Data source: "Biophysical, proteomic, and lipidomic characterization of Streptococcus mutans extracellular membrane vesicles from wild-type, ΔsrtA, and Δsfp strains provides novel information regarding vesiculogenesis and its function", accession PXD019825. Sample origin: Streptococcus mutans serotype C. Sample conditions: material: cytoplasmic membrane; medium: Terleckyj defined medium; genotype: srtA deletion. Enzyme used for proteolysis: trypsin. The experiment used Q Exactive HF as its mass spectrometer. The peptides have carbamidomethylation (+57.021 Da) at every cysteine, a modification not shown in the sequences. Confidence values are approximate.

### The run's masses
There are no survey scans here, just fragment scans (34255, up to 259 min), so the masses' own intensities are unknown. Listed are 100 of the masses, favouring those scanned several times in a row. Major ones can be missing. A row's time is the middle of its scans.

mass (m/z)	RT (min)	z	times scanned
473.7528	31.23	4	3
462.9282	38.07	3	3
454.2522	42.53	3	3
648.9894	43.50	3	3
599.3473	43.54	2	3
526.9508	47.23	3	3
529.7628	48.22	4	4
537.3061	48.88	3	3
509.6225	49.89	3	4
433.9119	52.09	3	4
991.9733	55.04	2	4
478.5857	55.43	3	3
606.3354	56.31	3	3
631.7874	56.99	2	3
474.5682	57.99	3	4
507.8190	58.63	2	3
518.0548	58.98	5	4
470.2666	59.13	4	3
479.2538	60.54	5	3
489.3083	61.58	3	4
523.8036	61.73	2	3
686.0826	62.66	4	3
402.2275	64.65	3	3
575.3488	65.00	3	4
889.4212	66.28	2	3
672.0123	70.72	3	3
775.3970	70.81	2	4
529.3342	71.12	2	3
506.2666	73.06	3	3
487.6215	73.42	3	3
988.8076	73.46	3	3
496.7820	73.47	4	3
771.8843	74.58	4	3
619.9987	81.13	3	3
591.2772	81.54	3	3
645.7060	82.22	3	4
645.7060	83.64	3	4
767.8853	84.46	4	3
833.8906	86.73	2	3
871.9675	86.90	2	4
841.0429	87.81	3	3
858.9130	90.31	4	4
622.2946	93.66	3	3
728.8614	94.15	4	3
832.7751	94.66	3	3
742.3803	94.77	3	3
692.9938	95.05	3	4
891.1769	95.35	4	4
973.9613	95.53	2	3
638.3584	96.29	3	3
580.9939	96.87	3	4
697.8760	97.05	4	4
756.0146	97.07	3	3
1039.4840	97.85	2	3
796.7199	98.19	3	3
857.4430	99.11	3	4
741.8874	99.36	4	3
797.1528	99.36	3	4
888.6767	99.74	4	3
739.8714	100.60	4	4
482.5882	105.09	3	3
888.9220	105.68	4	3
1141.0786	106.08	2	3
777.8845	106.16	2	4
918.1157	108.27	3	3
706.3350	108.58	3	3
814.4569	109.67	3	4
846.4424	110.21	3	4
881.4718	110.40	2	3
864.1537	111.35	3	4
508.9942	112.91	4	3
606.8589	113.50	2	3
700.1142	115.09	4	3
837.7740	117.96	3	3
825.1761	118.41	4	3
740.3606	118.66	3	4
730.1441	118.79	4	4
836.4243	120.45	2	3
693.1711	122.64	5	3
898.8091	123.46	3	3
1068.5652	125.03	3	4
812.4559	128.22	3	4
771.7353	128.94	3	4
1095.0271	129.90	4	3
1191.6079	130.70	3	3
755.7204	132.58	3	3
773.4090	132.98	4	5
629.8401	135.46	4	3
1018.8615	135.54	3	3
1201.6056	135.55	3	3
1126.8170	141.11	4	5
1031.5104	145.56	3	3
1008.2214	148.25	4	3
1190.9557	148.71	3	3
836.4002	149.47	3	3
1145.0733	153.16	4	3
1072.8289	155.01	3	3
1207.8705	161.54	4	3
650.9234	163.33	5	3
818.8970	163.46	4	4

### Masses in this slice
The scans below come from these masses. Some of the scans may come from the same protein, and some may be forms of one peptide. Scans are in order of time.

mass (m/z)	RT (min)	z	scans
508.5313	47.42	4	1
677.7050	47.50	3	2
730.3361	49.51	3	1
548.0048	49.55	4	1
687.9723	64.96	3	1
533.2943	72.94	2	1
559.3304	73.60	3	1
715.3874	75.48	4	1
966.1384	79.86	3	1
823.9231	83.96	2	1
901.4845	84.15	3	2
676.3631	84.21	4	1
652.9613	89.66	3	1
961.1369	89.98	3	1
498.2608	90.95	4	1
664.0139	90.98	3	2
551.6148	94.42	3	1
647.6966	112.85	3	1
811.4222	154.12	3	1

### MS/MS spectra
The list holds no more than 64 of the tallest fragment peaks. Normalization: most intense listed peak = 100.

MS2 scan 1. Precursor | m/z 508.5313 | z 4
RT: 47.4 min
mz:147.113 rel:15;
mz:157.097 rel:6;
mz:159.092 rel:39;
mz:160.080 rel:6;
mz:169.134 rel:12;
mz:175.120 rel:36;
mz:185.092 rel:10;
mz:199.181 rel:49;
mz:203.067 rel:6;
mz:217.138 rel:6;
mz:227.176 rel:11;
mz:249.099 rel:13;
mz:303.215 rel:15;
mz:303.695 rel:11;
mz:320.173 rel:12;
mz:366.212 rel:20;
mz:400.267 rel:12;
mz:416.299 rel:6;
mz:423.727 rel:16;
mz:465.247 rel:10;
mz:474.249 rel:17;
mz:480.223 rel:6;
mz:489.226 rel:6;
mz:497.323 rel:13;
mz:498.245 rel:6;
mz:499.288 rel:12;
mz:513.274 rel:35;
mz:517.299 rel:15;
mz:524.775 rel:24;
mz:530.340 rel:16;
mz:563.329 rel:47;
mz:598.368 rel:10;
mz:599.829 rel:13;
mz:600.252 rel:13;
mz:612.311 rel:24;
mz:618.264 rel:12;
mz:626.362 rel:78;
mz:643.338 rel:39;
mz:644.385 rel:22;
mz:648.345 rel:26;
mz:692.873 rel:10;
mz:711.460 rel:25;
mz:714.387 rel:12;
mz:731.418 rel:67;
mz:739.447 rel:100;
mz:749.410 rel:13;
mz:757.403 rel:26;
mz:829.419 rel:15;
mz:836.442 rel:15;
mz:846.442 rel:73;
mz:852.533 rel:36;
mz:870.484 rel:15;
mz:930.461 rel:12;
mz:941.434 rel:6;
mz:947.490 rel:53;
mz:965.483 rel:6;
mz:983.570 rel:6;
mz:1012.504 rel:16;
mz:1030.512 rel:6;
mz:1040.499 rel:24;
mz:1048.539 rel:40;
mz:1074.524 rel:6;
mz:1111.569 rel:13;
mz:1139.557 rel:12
ID: IINRLELMTTDSNNLKR
Confidence: firm, 99%
Fragment annotation: y(1) at 175.120, y(2) at 303.215, y(3) at 416.299, y(4) at 530.340, y(5) at 644.385, y(6) at 731.418, y(6)++ at 366.212, y(7) at 846.442, y(7)++ at 423.727, y(8) at 947.490, y(8)++ at 474.249, y(9) at 1048.539, y(9)++ at 524.775, b(2) at 227.176, b(4) at 497.323, b(6) at 739.447, b(7) at 852.533, b(8) at 983.570, y(6)-NH3 at 714.387, y(7)-NH3 at 829.419, y(8)-NH3 at 930.461, y(8)-H2O++ at 465.247, a(2) at 199.181, DS internal at 203.067

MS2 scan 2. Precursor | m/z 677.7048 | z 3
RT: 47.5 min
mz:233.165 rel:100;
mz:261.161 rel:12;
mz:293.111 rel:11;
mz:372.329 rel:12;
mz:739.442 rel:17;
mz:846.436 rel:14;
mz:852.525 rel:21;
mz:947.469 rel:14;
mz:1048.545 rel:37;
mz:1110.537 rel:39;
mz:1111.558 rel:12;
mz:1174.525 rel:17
Same neutral mass as scan 1, at another charge and at about the same time. Shared peaks include scan 1's b(6), b(7), y(7) and y(9).
ID: IINRLELMTTDSNNLKR
Confidence: good, 90%
Fragment annotation: y(7) at 846.436, y(9) at 1048.545, b(6) at 739.442, b(7) at 852.525

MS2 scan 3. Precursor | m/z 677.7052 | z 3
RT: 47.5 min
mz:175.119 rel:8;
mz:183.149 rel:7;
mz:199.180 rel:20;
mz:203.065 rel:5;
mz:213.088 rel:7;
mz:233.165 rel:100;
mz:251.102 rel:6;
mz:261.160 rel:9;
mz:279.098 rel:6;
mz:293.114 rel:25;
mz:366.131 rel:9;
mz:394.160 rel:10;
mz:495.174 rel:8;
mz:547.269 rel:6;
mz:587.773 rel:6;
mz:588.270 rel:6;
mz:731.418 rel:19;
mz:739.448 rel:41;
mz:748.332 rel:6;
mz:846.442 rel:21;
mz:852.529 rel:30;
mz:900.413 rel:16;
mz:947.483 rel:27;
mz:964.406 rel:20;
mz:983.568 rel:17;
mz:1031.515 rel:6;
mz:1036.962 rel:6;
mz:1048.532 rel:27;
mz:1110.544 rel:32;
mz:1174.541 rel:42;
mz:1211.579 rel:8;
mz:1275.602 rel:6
The same precursor as scan 2 and at about the same time. The peaks in common include that scan's b(6), b(7), y(7) and y(9).
ID: IINRLELMTTDSNNLKR
Confidence: good, 90%
Fragment annotation: y(1) at 175.119, y(6) at 731.418, y(7) at 846.442, y(8) at 947.483, y(9) at 1048.532, b(6) at 739.448, b(7) at 852.529, b(8) at 983.568, y(9)-NH3 at 1031.515, a(2) at 199.180

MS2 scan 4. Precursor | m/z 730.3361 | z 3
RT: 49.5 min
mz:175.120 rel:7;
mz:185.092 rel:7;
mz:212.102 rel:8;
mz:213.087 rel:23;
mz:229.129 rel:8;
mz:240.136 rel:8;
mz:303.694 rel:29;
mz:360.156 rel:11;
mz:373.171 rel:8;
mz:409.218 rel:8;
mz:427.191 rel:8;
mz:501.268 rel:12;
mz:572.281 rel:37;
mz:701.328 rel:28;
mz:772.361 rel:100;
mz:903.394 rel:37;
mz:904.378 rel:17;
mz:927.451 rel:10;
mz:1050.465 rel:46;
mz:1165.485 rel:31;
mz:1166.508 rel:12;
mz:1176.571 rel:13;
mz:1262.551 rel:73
ID: KDEKPNQSPDFMAEYYAR
Confidence: firm, 99%
Fragment annotation: y(1) at 175.120, y(3) at 409.218, y(4) at 572.281, y(5) at 701.328, y(6) at 772.361, y(7) at 903.394, y(8) at 1050.465, y(9) at 1165.485, y(10) at 1262.551, b(3) at 373.171, b(4) at 501.268, b(8) at 927.451, y(2)-NH3 at 229.129, SP internal at 185.092, PN internal at 212.102, PD internal at 213.087, PDF internal at 360.156, PNQS internal at 427.191

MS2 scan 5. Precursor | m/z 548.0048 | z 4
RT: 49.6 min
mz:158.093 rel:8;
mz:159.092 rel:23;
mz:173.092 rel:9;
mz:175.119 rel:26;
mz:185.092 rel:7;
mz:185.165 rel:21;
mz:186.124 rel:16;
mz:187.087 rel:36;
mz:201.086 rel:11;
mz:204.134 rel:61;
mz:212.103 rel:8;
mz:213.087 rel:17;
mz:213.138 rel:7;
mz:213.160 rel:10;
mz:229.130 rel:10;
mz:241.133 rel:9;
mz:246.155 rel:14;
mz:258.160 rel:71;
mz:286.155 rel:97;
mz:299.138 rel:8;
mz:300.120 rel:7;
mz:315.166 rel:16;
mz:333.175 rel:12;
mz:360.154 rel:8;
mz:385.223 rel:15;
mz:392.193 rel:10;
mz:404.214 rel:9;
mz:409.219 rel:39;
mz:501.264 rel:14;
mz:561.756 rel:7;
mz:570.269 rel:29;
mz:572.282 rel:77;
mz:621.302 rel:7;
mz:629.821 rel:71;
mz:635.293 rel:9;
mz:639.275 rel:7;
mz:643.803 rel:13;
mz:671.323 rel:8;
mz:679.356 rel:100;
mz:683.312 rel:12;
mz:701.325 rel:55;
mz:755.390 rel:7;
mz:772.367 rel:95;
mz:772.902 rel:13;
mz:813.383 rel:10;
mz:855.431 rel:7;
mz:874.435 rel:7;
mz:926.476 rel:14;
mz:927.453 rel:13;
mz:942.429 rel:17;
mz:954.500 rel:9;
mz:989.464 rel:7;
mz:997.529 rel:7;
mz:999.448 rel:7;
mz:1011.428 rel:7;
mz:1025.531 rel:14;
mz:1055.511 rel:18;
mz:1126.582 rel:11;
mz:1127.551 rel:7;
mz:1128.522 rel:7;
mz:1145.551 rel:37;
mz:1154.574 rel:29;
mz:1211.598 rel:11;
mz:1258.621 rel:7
The same neutral mass as scan 4, in a different charge state and at about the same time. Shared peaks include that scan's b(4), b(8), y(1), y(3), y(4), y(5) and y(6).
ID: KDEKPNQSPDFMAEYYAR
Confidence: firm, 99%
Fragment annotation: y(1) at 175.119, y(2) at 246.155, y(3) at 409.219, y(4) at 572.282, y(5) at 701.325, y(6) at 772.367, b(3)++ at 187.087, b(4) at 501.264, b(8) at 927.453, b(10)++ at 570.269, b(11)++ at 643.803, y(1)-NH3 at 158.093, y(2)-NH3 at 229.130, y(3)-NH3 at 392.193, y(5)-H2O at 683.312, b(10)-NH3++ at 561.756, b(11)-NH3++ at 635.293, SPD internal at 300.120, PDF internal at 360.154, PNQSPD internal at 639.275
Probable second peptide in the scan: VWVIGVDRDQAAEGK, 3+, precursor 548.29. Ions: y(2) at 204.134, b(2) at 286.155, y(3) at 333.175, b(3) at 385.223, y(4) at 404.214, y(8) at 874.435, y(9) at 989.464, y(11) at 1145.551

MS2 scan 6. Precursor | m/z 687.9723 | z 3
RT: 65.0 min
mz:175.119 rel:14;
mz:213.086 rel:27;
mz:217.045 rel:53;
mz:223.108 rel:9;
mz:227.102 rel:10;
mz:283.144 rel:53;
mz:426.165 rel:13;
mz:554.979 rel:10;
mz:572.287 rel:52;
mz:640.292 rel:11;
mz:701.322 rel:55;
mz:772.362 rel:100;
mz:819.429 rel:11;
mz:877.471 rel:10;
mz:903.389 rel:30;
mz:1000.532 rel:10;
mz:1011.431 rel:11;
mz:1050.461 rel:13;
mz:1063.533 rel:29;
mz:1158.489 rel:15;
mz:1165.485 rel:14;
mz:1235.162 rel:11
ID: DEKPNQSPDFMAEYYAR via the M+1 peak
Confidence: good, 90%
Fragment annotation: y(1) at 175.119, y(4) at 572.287, y(5) at 701.322, y(6) at 772.362, y(7) at 903.389, y(8) at 1050.461, y(9) at 1165.485, b(9) at 1011.431, b(10) at 1158.489, b(4)-NH3++ at 227.102, PD internal at 213.086

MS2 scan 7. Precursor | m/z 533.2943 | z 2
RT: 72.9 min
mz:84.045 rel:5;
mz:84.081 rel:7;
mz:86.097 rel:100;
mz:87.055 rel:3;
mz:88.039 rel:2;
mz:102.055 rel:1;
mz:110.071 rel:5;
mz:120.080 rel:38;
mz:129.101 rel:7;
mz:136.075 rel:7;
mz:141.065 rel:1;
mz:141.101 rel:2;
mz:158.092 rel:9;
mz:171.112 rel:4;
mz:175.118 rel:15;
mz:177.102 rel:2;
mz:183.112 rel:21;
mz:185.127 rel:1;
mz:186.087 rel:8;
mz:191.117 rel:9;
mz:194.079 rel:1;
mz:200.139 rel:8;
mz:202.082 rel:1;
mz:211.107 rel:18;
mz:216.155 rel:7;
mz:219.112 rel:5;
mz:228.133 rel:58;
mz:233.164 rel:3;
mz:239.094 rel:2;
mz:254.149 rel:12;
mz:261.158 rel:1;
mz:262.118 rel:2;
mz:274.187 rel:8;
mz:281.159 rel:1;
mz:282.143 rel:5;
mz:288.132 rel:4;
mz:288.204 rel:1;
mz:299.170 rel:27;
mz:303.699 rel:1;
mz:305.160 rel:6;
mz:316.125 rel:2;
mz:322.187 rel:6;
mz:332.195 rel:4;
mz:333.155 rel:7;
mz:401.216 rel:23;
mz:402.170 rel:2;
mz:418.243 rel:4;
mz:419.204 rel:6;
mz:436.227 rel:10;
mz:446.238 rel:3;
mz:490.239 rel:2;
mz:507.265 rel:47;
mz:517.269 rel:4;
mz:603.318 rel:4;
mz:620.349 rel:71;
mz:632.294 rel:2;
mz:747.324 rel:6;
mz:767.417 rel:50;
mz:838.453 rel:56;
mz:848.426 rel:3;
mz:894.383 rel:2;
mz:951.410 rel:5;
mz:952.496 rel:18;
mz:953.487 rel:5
ID: LNAFLANFR
Confidence: firm, 99%
Fragment annotation: y(1) at 175.118, y(2) at 322.187, y(3) at 436.227, y(4) at 507.265, y(5) at 620.349, y(6) at 767.417, y(7) at 838.453, y(8) at 952.496, b(2) at 228.133, b(3) at 299.170, b(4) at 446.238, y(1)-NH3 at 158.092, y(2)-NH3 at 305.160, y(3)-NH3 at 419.204, y(4)-NH3 at 490.239, y(5)-NH3 at 603.318, b(2)-NH3 at 211.107, b(3)-H2O at 281.159, b(3)-NH3 at 282.143, a(2) at 200.139, a(4) at 418.243, LA internal at 185.127, NA internal at 186.087, AF-CO internal at 191.117, AF internal at 219.112, FL-CO internal at 233.164, FL internal at 261.158, NF internal at 262.118, AFL internal at 332.195, NAF internal at 333.155, imm(L/I) at 86.097, imm(N) at 87.055, imm(F) at 120.080

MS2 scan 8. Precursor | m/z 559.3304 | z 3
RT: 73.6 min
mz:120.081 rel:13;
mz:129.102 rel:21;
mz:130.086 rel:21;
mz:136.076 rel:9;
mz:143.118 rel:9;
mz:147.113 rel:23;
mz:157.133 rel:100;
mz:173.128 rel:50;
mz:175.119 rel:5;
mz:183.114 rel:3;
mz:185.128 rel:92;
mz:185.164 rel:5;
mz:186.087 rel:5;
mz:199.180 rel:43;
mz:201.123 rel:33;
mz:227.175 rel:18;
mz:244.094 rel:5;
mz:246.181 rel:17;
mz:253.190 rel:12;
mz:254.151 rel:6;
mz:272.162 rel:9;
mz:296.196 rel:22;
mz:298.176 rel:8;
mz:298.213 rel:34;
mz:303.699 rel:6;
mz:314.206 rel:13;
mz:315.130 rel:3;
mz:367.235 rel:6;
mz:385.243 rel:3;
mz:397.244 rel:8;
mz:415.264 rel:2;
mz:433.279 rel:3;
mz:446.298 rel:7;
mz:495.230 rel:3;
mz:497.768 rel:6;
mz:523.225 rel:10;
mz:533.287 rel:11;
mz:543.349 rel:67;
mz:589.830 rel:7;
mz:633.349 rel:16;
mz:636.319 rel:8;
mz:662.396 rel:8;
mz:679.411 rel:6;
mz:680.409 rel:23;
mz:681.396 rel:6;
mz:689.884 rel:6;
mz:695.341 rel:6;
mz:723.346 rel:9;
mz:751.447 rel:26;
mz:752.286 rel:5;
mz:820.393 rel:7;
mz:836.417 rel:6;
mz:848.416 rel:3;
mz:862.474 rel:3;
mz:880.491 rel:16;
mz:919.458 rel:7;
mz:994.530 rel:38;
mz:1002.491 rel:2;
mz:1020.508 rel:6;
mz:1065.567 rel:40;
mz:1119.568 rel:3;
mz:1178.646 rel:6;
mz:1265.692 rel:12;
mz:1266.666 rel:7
ID: ALLLSLANEAHPSIVK
Confidence: firm, 99%
Fragment annotation: y(1) at 147.113, y(2) at 246.181, y(4) at 446.298, y(5) at 543.349, y(6) at 680.409, y(7) at 751.447, y(8) at 880.491, y(9) at 994.530, y(9)++ at 497.768, y(10) at 1065.567, y(10)++ at 533.287, y(11) at 1178.646, y(11)++ at 589.830, y(12) at 1265.692, y(12)++ at 633.349, y(13)++ at 689.884, b(2) at 185.128, b(3) at 298.213, y(1)-H2O at 129.102, y(1)-NH3 at 130.086, y(6)-H2O at 662.396, y(8)-H2O at 862.474, a(2) at 157.133, LS-CO internal at 173.128, LS-H2O internal at 183.114, AN internal at 186.087, LL-CO internal at 199.180, LS internal at 201.123, LL internal at 227.175, NE internal at 244.094, SLA-H2O internal at 254.151, SLA internal at 272.162, LLS-H2O internal at 296.196, PSI internal at 298.176, LLS internal at 314.206, ANE internal at 315.130, LSLA internal at 385.243, PSIV internal at 397.244

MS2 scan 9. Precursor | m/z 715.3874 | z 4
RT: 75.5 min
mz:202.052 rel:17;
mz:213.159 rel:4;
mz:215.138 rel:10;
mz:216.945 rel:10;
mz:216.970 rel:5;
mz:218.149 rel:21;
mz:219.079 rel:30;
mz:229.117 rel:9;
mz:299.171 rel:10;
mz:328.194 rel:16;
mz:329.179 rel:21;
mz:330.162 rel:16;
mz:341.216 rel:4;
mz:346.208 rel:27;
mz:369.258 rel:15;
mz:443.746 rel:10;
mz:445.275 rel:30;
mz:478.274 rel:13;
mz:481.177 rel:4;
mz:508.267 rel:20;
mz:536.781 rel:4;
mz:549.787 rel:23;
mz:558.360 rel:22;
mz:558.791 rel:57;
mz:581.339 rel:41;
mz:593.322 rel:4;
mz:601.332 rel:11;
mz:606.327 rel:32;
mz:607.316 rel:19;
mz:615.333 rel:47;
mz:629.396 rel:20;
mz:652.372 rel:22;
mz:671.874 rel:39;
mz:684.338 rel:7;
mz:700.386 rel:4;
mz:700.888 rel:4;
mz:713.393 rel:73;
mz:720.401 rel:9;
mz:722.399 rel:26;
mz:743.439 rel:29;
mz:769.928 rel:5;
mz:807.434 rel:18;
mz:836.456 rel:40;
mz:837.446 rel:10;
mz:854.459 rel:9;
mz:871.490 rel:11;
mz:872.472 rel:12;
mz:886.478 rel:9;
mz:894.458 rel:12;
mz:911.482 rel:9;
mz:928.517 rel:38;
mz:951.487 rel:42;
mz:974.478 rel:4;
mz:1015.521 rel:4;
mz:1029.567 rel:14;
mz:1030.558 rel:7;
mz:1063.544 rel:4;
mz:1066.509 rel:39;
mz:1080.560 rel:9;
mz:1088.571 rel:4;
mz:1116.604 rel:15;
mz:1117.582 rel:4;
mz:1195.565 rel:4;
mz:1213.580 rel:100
ID: RVIPDAPHETLLTLDASTGQNALVQAK
Confidence: firm, 99%
Fragment annotation: y(2) at 218.149, y(3) at 346.208, y(4) at 445.275, y(5) at 558.360, y(6) at 629.396, y(7) at 743.439, y(8) at 871.490, y(9) at 928.517, y(10) at 1029.567, y(11) at 1116.604, b(3) at 369.258, b(5) at 581.339, b(6) at 652.372, b(8) at 886.478, b(8)++ at 443.746, b(9) at 1015.521, b(9)++ at 508.267, b(10)++ at 558.791, b(11)++ at 615.333, b(12)++ at 671.874, b(13)++ at 722.399, b(15)++ at 836.456, y(3)-H2O at 328.194, y(3)-NH3 at 329.179, y(9)-NH3 at 911.482, b(10)-H2O++ at 549.787, b(11)-H2O++ at 606.327, b(13)-H2O++ at 713.393, b(14)-H2O++ at 769.928, VI internal at 213.159, TL internal at 215.138, LD internal at 229.117, NAL internal at 299.171, TLD internal at 330.162, LVQ internal at 341.216
Probable second peptide in the scan: AM[Oxidation]FDGSSIEGFVR, 2+, precursor 716.33. Ions: b(2) at 219.079, y(4) at 478.274, b(4) at 481.177, y(5) at 607.316, y(6) at 720.401, y(7) at 807.434, y(9) at 951.487, y(10) at 1066.509, y(11) at 1213.580

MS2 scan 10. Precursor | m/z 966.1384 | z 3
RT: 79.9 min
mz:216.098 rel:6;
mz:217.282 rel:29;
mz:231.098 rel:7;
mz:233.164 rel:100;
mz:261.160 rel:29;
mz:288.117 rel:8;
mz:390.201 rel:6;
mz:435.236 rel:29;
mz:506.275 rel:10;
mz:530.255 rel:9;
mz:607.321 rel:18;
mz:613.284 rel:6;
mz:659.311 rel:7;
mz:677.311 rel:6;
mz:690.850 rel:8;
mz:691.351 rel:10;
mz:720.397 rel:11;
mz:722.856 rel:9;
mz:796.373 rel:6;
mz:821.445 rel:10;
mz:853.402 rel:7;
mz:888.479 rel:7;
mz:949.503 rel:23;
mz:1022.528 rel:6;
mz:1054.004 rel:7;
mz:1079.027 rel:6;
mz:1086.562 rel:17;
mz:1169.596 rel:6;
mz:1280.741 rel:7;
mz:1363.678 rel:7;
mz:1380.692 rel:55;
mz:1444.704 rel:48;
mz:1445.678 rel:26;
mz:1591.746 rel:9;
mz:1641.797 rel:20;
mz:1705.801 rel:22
ID: FIETGEITNSVNFPNM[Oxidation]HQTLTAPYR
Confidence: firm, 99%
Fragment annotation: y(3) at 435.236, y(4) at 506.275, y(5) at 607.321, y(6) at 720.397, y(7) at 821.445, y(8) at 949.503, y(9) at 1086.562, y(12) at 1444.704, y(12)++ at 722.856, y(13) at 1591.746, y(13)++ at 796.373, y(14) at 1705.801, y(14)++ at 853.402, y(18)++ at 1054.004, b(2) at 261.160, b(3) at 390.201, b(6) at 677.311, y(10)-CH4SO at 1169.596, y(12)-CH4SO at 1380.692, y(12)-CH4SO++ at 690.850, y(14)-CH4SO at 1641.797, b(5)-H2O at 530.255, b(6)-H2O at 659.311, a(2) at 233.164, TN internal at 216.098, ET internal at 231.098, ETG internal at 288.117, y(12)-CH4SO++ isotope at 691.351

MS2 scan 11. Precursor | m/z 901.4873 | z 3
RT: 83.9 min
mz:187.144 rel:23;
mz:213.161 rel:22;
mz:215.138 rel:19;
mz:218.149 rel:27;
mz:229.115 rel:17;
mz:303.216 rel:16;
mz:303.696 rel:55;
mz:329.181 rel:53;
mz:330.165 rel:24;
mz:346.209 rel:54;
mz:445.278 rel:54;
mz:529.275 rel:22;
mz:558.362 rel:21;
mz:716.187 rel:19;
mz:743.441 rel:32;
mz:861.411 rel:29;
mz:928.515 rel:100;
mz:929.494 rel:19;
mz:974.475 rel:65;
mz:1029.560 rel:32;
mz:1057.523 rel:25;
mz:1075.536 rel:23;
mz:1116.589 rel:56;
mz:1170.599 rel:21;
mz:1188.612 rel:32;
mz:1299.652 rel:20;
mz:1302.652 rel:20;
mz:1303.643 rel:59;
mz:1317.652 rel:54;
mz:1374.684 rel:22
Compared with scan 9, this peptide measures about 156.08 Da lighter. Recurring here: scan 9's y(2), y(3), y(4), y(5), y(7), y(9), y(10) and y(11).
ID: VIPDAPHETLLTLDASTGQNALVQAK
Confidence: good, 90%
Fragment annotation: y(2) at 218.149, y(3) at 346.209, y(4) at 445.278, y(5) at 558.362, y(7) at 743.441, y(9) at 928.515, y(10) at 1029.560, y(11) at 1116.589, y(13) at 1302.652, b(2) at 213.161, y(3)-NH3 at 329.181, y(12)-NH3 at 1170.599, y(23)-NH3++ at 1188.612, TL-CO internal at 187.144, TL internal at 215.138, TLD internal at 330.165

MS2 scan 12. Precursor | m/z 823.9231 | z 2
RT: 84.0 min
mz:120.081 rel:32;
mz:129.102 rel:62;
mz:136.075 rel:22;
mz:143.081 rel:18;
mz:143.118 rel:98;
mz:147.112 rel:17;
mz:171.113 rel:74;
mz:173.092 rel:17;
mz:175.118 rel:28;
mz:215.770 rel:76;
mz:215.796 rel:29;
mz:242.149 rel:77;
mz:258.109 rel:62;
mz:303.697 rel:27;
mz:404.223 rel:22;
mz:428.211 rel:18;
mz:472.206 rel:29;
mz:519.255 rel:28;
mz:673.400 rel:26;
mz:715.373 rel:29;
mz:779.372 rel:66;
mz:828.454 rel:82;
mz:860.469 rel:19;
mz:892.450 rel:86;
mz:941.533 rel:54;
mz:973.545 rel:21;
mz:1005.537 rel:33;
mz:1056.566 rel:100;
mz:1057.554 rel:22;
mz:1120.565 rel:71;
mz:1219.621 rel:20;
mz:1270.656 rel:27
ID: AVAADVDILM[Oxidation]IDTAGR
Confidence: firm, 99%
Fragment annotation: y(1) at 175.118, y(4) at 404.223, y(5) at 519.255, y(7) at 779.372, y(8) at 892.450, y(9) at 1005.537, y(10) at 1120.565, y(11) at 1219.621, b(2) at 171.113, b(3) at 242.149, b(5) at 428.211, y(7)-CH4SO at 715.373, y(8)-CH4SO at 828.454, y(9)-CH4SO at 941.533, y(10)-CH4SO at 1056.566, y(12)-CH4SO at 1270.656, a(2) at 143.118, AA internal at 143.081, TA internal at 173.092, AAD internal at 258.109

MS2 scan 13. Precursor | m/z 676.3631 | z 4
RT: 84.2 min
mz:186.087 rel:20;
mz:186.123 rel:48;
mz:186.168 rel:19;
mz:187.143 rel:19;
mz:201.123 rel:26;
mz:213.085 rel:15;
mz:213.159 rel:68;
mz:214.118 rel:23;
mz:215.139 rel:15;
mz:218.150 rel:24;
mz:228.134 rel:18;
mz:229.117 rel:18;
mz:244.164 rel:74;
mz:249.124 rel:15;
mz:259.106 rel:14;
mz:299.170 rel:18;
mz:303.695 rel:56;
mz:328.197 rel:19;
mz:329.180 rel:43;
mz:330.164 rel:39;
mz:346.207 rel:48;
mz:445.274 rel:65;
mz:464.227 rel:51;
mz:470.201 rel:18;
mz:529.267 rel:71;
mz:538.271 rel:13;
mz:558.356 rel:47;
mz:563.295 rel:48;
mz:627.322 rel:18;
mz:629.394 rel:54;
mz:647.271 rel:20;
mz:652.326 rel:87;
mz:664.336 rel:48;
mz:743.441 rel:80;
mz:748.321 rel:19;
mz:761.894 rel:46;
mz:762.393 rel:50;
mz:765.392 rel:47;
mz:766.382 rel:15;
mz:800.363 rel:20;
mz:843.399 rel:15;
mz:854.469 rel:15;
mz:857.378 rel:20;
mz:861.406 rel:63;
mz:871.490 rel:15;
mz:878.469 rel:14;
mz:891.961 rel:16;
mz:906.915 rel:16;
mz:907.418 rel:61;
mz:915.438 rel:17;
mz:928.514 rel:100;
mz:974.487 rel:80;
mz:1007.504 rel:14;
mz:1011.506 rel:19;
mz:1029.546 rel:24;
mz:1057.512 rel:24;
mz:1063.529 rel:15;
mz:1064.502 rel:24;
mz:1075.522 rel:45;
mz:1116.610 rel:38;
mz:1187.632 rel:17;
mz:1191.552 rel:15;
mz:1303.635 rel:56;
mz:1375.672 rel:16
The same neutral mass as scan 11, in a different charge state and at about the same time. The peaks in common include that scan's b(2), y(2), y(3), y(4), y(5), y(7), y(9) and y(11).
ID: VIPDAPHETLLTLDASTGQNALVQAK
Confidence: good, 90%
Fragment annotation: y(2) at 218.150, y(3) at 346.207, y(4) at 445.274, y(5) at 558.356, y(6) at 629.394, y(7) at 743.441, y(8) at 871.490, y(9) at 928.514, y(11) at 1116.610, y(12) at 1187.632, b(2) at 213.159, y(2)-NH3 at 201.123, y(3)-H2O at 328.197, y(3)-NH3 at 329.180, y(8)-NH3 at 854.469, NAL internal at 299.170, TLD internal at 330.164, PDAPHE internal at 647.271

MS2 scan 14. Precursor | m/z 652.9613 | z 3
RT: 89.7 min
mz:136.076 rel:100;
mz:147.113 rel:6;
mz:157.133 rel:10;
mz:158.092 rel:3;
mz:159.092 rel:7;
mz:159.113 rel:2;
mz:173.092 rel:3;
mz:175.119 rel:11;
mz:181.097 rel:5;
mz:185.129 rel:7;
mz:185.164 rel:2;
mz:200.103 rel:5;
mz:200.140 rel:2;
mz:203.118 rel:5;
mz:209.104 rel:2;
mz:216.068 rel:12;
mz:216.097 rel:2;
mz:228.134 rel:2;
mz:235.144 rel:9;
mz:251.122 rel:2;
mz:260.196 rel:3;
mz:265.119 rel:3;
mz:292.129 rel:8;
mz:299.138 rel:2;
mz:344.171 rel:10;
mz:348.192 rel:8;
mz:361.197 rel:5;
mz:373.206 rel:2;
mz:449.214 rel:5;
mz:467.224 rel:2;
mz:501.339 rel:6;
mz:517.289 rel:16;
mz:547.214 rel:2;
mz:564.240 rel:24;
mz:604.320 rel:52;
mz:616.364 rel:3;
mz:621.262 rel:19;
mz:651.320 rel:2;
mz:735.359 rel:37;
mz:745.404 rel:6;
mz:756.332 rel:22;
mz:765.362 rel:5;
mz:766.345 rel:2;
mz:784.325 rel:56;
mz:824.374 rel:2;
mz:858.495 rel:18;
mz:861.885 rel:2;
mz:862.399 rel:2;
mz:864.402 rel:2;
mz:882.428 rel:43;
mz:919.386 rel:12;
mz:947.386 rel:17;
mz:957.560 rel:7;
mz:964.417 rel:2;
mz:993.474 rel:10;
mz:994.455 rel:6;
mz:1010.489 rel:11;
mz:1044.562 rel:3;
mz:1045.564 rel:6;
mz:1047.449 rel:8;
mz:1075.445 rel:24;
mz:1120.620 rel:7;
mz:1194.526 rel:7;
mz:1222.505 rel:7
ID: unidentified

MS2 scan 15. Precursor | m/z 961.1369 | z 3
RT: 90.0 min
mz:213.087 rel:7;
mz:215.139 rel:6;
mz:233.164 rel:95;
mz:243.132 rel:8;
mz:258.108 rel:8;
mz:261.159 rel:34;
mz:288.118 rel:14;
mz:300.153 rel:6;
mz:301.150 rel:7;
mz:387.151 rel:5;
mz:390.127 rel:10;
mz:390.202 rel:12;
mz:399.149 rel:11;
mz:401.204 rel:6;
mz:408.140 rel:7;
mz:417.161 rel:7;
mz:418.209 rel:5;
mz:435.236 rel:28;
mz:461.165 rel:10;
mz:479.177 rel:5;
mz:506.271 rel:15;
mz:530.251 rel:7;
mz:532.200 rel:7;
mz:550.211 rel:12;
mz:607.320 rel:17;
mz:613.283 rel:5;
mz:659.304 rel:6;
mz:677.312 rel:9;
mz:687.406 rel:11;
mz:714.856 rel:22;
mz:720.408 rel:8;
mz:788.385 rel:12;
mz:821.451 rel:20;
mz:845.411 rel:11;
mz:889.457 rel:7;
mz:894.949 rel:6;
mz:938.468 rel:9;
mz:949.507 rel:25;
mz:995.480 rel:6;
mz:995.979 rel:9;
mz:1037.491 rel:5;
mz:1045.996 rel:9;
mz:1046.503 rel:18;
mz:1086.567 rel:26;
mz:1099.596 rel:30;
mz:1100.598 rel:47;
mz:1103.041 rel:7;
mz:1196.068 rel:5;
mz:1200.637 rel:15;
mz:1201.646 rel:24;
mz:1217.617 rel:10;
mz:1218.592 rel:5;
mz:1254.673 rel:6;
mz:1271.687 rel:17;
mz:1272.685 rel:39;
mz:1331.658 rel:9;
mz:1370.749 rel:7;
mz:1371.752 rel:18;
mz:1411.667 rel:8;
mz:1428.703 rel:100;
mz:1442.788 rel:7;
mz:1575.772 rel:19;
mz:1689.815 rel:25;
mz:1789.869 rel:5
Relative to scan 10, the neutral mass is about 15.00 Da lighter. Shared peaks include scan 10's b(6), y(3), y(4), y(5), y(6), y(7), y(8) and y(9). Shifted by that mass, divided by the ion's charge: scan 10's y(18)++ to 1046.503.
ID: FIETGEITN[Deamidated]SVNFPNMHQTLTAPYR
Confidence: good, 90%
Fragment annotation: y(3) at 435.236, y(4) at 506.271, y(5) at 607.320, y(6) at 720.408, y(7) at 821.451, y(8) at 949.507, y(9) at 1086.567, y(10) at 1217.617, y(11) at 1331.658, y(12) at 1428.703, y(12)++ at 714.856, y(13) at 1575.772, y(13)++ at 788.385, y(14) at 1689.815, y(14)++ at 845.411, y(15)++ at 894.949, y(16)++ at 938.468, y(17)++ at 995.979, y(18)++ at 1046.503, y(19)++ at 1103.041, y(21)++ at 1196.068, b(2) at 261.159, b(3) at 390.202, b(6) at 677.312, y(3)-NH3 at 418.209, y(12)-NH3 at 1411.667, y(18)-H2O++ at 1037.491, b(6)-H2O at 659.304, a(2) at 233.164, IT internal at 215.139, IE internal at 243.132, ETG internal at 288.118, GEI internal at 300.153, SVN internal at 301.150, IETG internal at 401.204, ETGE internal at 417.161

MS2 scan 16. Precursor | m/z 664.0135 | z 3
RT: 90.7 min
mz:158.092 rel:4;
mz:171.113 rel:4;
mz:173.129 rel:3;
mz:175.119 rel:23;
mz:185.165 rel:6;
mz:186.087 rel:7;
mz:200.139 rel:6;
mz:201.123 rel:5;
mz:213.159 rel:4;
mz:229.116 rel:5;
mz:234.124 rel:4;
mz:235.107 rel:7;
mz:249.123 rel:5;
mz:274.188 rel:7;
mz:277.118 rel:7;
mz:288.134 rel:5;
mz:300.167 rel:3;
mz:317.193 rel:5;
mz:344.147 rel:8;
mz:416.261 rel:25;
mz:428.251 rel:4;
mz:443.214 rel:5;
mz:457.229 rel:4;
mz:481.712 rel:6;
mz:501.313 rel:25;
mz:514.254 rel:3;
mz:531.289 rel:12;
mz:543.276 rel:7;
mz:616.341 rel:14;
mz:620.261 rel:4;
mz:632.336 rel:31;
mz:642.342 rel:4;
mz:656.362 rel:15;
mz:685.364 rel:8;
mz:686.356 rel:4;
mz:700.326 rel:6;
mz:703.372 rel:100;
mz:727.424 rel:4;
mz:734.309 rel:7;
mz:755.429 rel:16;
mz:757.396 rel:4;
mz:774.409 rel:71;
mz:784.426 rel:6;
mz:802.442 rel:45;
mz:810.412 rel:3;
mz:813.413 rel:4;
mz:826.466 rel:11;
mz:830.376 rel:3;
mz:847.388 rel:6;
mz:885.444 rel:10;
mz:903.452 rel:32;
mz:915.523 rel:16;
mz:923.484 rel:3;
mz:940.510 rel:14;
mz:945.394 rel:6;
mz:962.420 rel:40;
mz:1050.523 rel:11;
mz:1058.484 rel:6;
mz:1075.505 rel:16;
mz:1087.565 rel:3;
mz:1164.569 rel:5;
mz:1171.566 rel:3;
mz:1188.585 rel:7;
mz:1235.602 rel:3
ID: AKIDDLVANFEASDNIVR
Confidence: firm, 99%
Fragment annotation: y(1) at 175.119, y(2) at 274.188, y(4) at 501.313, y(5) at 616.341, y(6) at 703.372, y(7) at 774.409, y(8) at 903.452, y(9) at 1050.523, y(10) at 1164.569, y(11) at 1235.602, b(2) at 200.139, b(4) at 428.251, b(5) at 543.276, b(6) at 656.362, b(7) at 755.429, b(8) at 826.466, b(9) at 940.510, y(1)-NH3 at 158.092, y(6)-H2O at 685.364, y(8)-H2O at 885.444, b(9)-NH3 at 923.484, VA internal at 171.113, LV-CO internal at 185.165, AN internal at 186.087, LV internal at 213.159, FE-CO internal at 249.123, FE internal at 277.118, IDD internal at 344.147, DDLV internal at 443.214, IDDL internal at 457.229
Probable second peptide in the scan: DFKNDNLDILVATDVAAR, 3+, precursor 664.01. Ions: y(3) at 317.193, y(4) at 416.261, y(5) at 531.289, y(6) at 632.336, b(6) at 734.309, y(8) at 802.442, b(7) at 847.388, y(9) at 915.523, b(8) at 962.420, b(9) at 1075.505, b(10) at 1188.585

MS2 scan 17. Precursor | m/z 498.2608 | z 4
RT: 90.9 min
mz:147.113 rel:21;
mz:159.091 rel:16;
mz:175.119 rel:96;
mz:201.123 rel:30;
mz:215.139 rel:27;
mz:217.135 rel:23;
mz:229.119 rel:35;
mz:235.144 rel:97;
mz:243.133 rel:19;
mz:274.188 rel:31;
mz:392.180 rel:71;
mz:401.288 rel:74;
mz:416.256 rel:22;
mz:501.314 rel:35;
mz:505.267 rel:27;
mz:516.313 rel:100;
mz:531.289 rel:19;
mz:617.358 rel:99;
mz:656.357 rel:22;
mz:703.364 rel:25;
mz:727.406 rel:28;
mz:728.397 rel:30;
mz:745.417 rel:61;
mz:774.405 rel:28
The same neutral mass as scan 16, in a different charge state and at about the same time. Recurring here: scan 16's b(6), y(1), y(2), y(4), y(6) and y(7).
ID: AKIDDLVANFEASDNIVR
Confidence: good, 90%
Fragment annotation: y(1) at 175.119, y(2) at 274.188, y(4) at 501.314, y(6) at 703.364, y(7) at 774.405, b(6) at 656.357
Probable second peptide in the scan: YVELIMQTDIIR, 3+, precursor 498.61. Ions: b(3) at 392.180, y(3) at 401.288, b(4) at 505.267, y(4) at 516.313, y(5) at 617.358, y(6) at 745.417

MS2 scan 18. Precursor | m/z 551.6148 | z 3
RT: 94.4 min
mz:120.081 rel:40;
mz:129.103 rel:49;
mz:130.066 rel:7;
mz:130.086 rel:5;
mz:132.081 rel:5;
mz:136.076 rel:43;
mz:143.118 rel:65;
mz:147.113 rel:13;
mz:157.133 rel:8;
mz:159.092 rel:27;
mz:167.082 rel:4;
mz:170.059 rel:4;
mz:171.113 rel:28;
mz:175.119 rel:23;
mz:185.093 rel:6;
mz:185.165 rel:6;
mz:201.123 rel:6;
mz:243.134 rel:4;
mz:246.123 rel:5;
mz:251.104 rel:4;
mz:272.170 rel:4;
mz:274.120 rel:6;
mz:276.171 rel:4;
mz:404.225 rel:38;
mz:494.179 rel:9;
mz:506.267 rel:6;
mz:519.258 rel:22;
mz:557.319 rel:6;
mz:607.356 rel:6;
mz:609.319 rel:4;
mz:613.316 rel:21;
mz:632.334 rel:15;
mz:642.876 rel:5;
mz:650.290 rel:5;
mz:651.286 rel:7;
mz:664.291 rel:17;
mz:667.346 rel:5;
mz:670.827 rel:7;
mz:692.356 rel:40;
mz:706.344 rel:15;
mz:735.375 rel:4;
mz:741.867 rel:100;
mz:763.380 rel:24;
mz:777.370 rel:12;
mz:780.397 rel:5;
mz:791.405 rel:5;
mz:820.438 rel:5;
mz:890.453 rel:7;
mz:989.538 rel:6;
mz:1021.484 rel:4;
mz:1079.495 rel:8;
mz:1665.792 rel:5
Relative to scan 12, this peptide measures about 5.99 Da heavier. The peaks in common include scan 12's b(2), y(1), y(4) and y(5).
ID: AVAADVDILMIDTAGR with a sodium ion in place of a proton (+21.982 Da) (unlocalised)
Confidence: good, 90%
Fragment annotation: y(1) at 175.119, y(4) at 404.225, y(5) at 519.258, y(6) at 632.334, y(7) at 763.380, y(9) at 989.538, y(11)++ at 613.316, y(12)++ at 670.827, y(13)++ at 706.344, y(14)++ at 741.867, y(15)++ at 791.405, b(2) at 171.113, b(7) at 664.291, b(8) at 777.370, b(9) at 890.453, b(10) at 1021.484, a(2) at 143.118

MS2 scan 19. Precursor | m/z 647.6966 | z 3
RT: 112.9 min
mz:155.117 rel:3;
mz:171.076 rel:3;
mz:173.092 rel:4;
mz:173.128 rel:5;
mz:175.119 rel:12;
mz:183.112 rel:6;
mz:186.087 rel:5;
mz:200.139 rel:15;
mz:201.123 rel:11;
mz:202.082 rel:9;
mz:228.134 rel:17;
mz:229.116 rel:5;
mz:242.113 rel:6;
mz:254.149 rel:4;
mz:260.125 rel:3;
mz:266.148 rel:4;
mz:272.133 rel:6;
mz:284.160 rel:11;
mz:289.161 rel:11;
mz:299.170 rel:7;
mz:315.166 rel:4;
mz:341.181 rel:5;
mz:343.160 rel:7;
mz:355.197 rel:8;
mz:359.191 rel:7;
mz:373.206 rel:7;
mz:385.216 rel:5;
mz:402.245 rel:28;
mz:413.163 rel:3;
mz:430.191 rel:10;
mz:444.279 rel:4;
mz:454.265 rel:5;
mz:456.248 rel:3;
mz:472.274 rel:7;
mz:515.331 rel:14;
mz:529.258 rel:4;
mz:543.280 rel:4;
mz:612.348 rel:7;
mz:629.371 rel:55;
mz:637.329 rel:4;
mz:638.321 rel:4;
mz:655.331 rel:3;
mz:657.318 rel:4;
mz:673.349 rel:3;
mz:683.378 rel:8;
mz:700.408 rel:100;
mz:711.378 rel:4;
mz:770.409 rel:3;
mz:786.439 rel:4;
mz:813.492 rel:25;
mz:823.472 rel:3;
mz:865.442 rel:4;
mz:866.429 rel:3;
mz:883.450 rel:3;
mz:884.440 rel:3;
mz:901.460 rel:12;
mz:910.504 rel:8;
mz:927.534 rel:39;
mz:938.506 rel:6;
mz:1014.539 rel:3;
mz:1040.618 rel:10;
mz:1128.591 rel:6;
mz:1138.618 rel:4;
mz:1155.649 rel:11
ID: LSTAVSNLDINIANILNR
Confidence: firm, 99%
Fragment annotation: y(1) at 175.119, y(2) at 289.161, y(3) at 402.245, y(4) at 515.331, y(5) at 629.371, y(6) at 700.408, y(7) at 813.492, y(8) at 927.534, y(9) at 1040.618, y(10) at 1155.649, b(2) at 201.123, b(4) at 373.206, b(5) at 472.274, b(7) at 673.349, b(8) at 786.439, b(9) at 901.460, b(10) at 1014.539, b(11) at 1128.591, y(2)-NH3 at 272.133, y(3)-NH3 at 385.216, y(5)-NH3 at 612.348, y(6)-NH3 at 683.378, y(8)-NH3 at 910.504, y(10)-NH3 at 1138.618, b(2)-H2O at 183.112, b(3)-H2O at 284.160, b(4)-H2O at 355.197, b(5)-H2O at 454.265, b(9)-H2O at 883.450, b(9)-NH3 at 884.440, a(2) at 173.128, a(5) at 444.279, TA internal at 173.092, AN internal at 186.087, NL-CO internal at 200.139, SN internal at 202.082, NL internal at 228.134, LD internal at 229.116, STA-H2O internal at 242.113, STA internal at 260.125, NIA internal at 299.170, SNL internal at 315.166, NLD internal at 343.160, STAV internal at 359.191, SNLD internal at 430.191

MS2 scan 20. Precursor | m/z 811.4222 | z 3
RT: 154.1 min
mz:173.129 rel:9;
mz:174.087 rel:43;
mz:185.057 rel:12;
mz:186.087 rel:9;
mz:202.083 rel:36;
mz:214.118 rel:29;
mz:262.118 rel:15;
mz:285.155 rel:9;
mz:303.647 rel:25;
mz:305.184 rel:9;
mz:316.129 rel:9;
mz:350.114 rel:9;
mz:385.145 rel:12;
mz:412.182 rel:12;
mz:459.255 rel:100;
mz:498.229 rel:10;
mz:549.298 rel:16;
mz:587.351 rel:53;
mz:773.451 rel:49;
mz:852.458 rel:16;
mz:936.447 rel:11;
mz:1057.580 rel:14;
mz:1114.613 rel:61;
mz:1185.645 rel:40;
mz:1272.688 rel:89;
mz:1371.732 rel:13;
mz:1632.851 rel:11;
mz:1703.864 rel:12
ID: not identified

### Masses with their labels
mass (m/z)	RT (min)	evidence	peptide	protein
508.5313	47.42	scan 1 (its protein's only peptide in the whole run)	IINRLELMTTDSNNLKR	DUF1797 family protein (Q8DVC8) (rests on one peptide)
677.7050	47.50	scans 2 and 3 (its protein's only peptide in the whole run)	IINRLELMTTDSNNLKR	DUF1797 family protein (Q8DVC8) (rests on one peptide)
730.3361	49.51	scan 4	KDEKPNQSPDFMAEYYAR	ftsY
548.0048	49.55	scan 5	KDEKPNQSPDFMAEYYAR	ftsY
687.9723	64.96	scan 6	DEKPNQSPDFMAEYYAR via the M+1 peak	ftsY
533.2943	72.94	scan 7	LNAFLANFR	ftsY
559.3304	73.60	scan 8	ALLLSLANEAHPSIVK	3-hydroxy-3-methylglutaryl coenzyme A reductase (A0AAX1K533)
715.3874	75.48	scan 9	RVIPDAPHETLLTLDASTGQNALVQAK	ftsY
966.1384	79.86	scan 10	FIETGEITNSVNFPNM[Oxidation]HQTLTAPYR	D-3-phosphoglycerate dehydrogenase (A0AAX1K2S6)
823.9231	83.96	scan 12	AVAADVDILM[Oxidation]IDTAGR	ftsY
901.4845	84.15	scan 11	VIPDAPHETLLTLDASTGQNALVQAK	ftsY
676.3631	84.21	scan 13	VIPDAPHETLLTLDASTGQNALVQAK	ftsY
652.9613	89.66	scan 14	no label	-
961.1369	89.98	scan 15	FIETGEITN[Deamidated]SVNFPNMHQTLTAPYR	D-3-phosphoglycerate dehydrogenase (A0AAX1K2S6)
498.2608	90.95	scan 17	AKIDDLVANFEASDNIVR	D-3-phosphoglycerate dehydrogenase (A0AAX1K2S6)
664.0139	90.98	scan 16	AKIDDLVANFEASDNIVR	D-3-phosphoglycerate dehydrogenase (A0AAX1K2S6)
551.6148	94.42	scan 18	AVAADVDILMIDTAGR and a sodium ion in place of a proton (+21.982 Da), position not fixed by the fragments	ftsY
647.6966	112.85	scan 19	LSTAVSNLDINIANILNR	D-3-phosphoglycerate dehydrogenase (A0AAX1K2S6)
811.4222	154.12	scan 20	no label	-

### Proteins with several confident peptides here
- Scans 4, 5, 6, 7, 9, 11, 12, 13 and 18: 6 peptides of Signal recognition particle receptor FtsY (ftsY, Q8CWX8). These scans cover residues 123-140, 212-220, 372-387 and 407-433 of its 498 residues.
- Scans 10, 15, 16, 17 and 19: 3 peptides of D-3-phosphoglycerate dehydrogenase (IGS65_000500, A0AAX1K2S6). These scans cover residues 294-318, 333-350 and 368-385 of its 393 residues.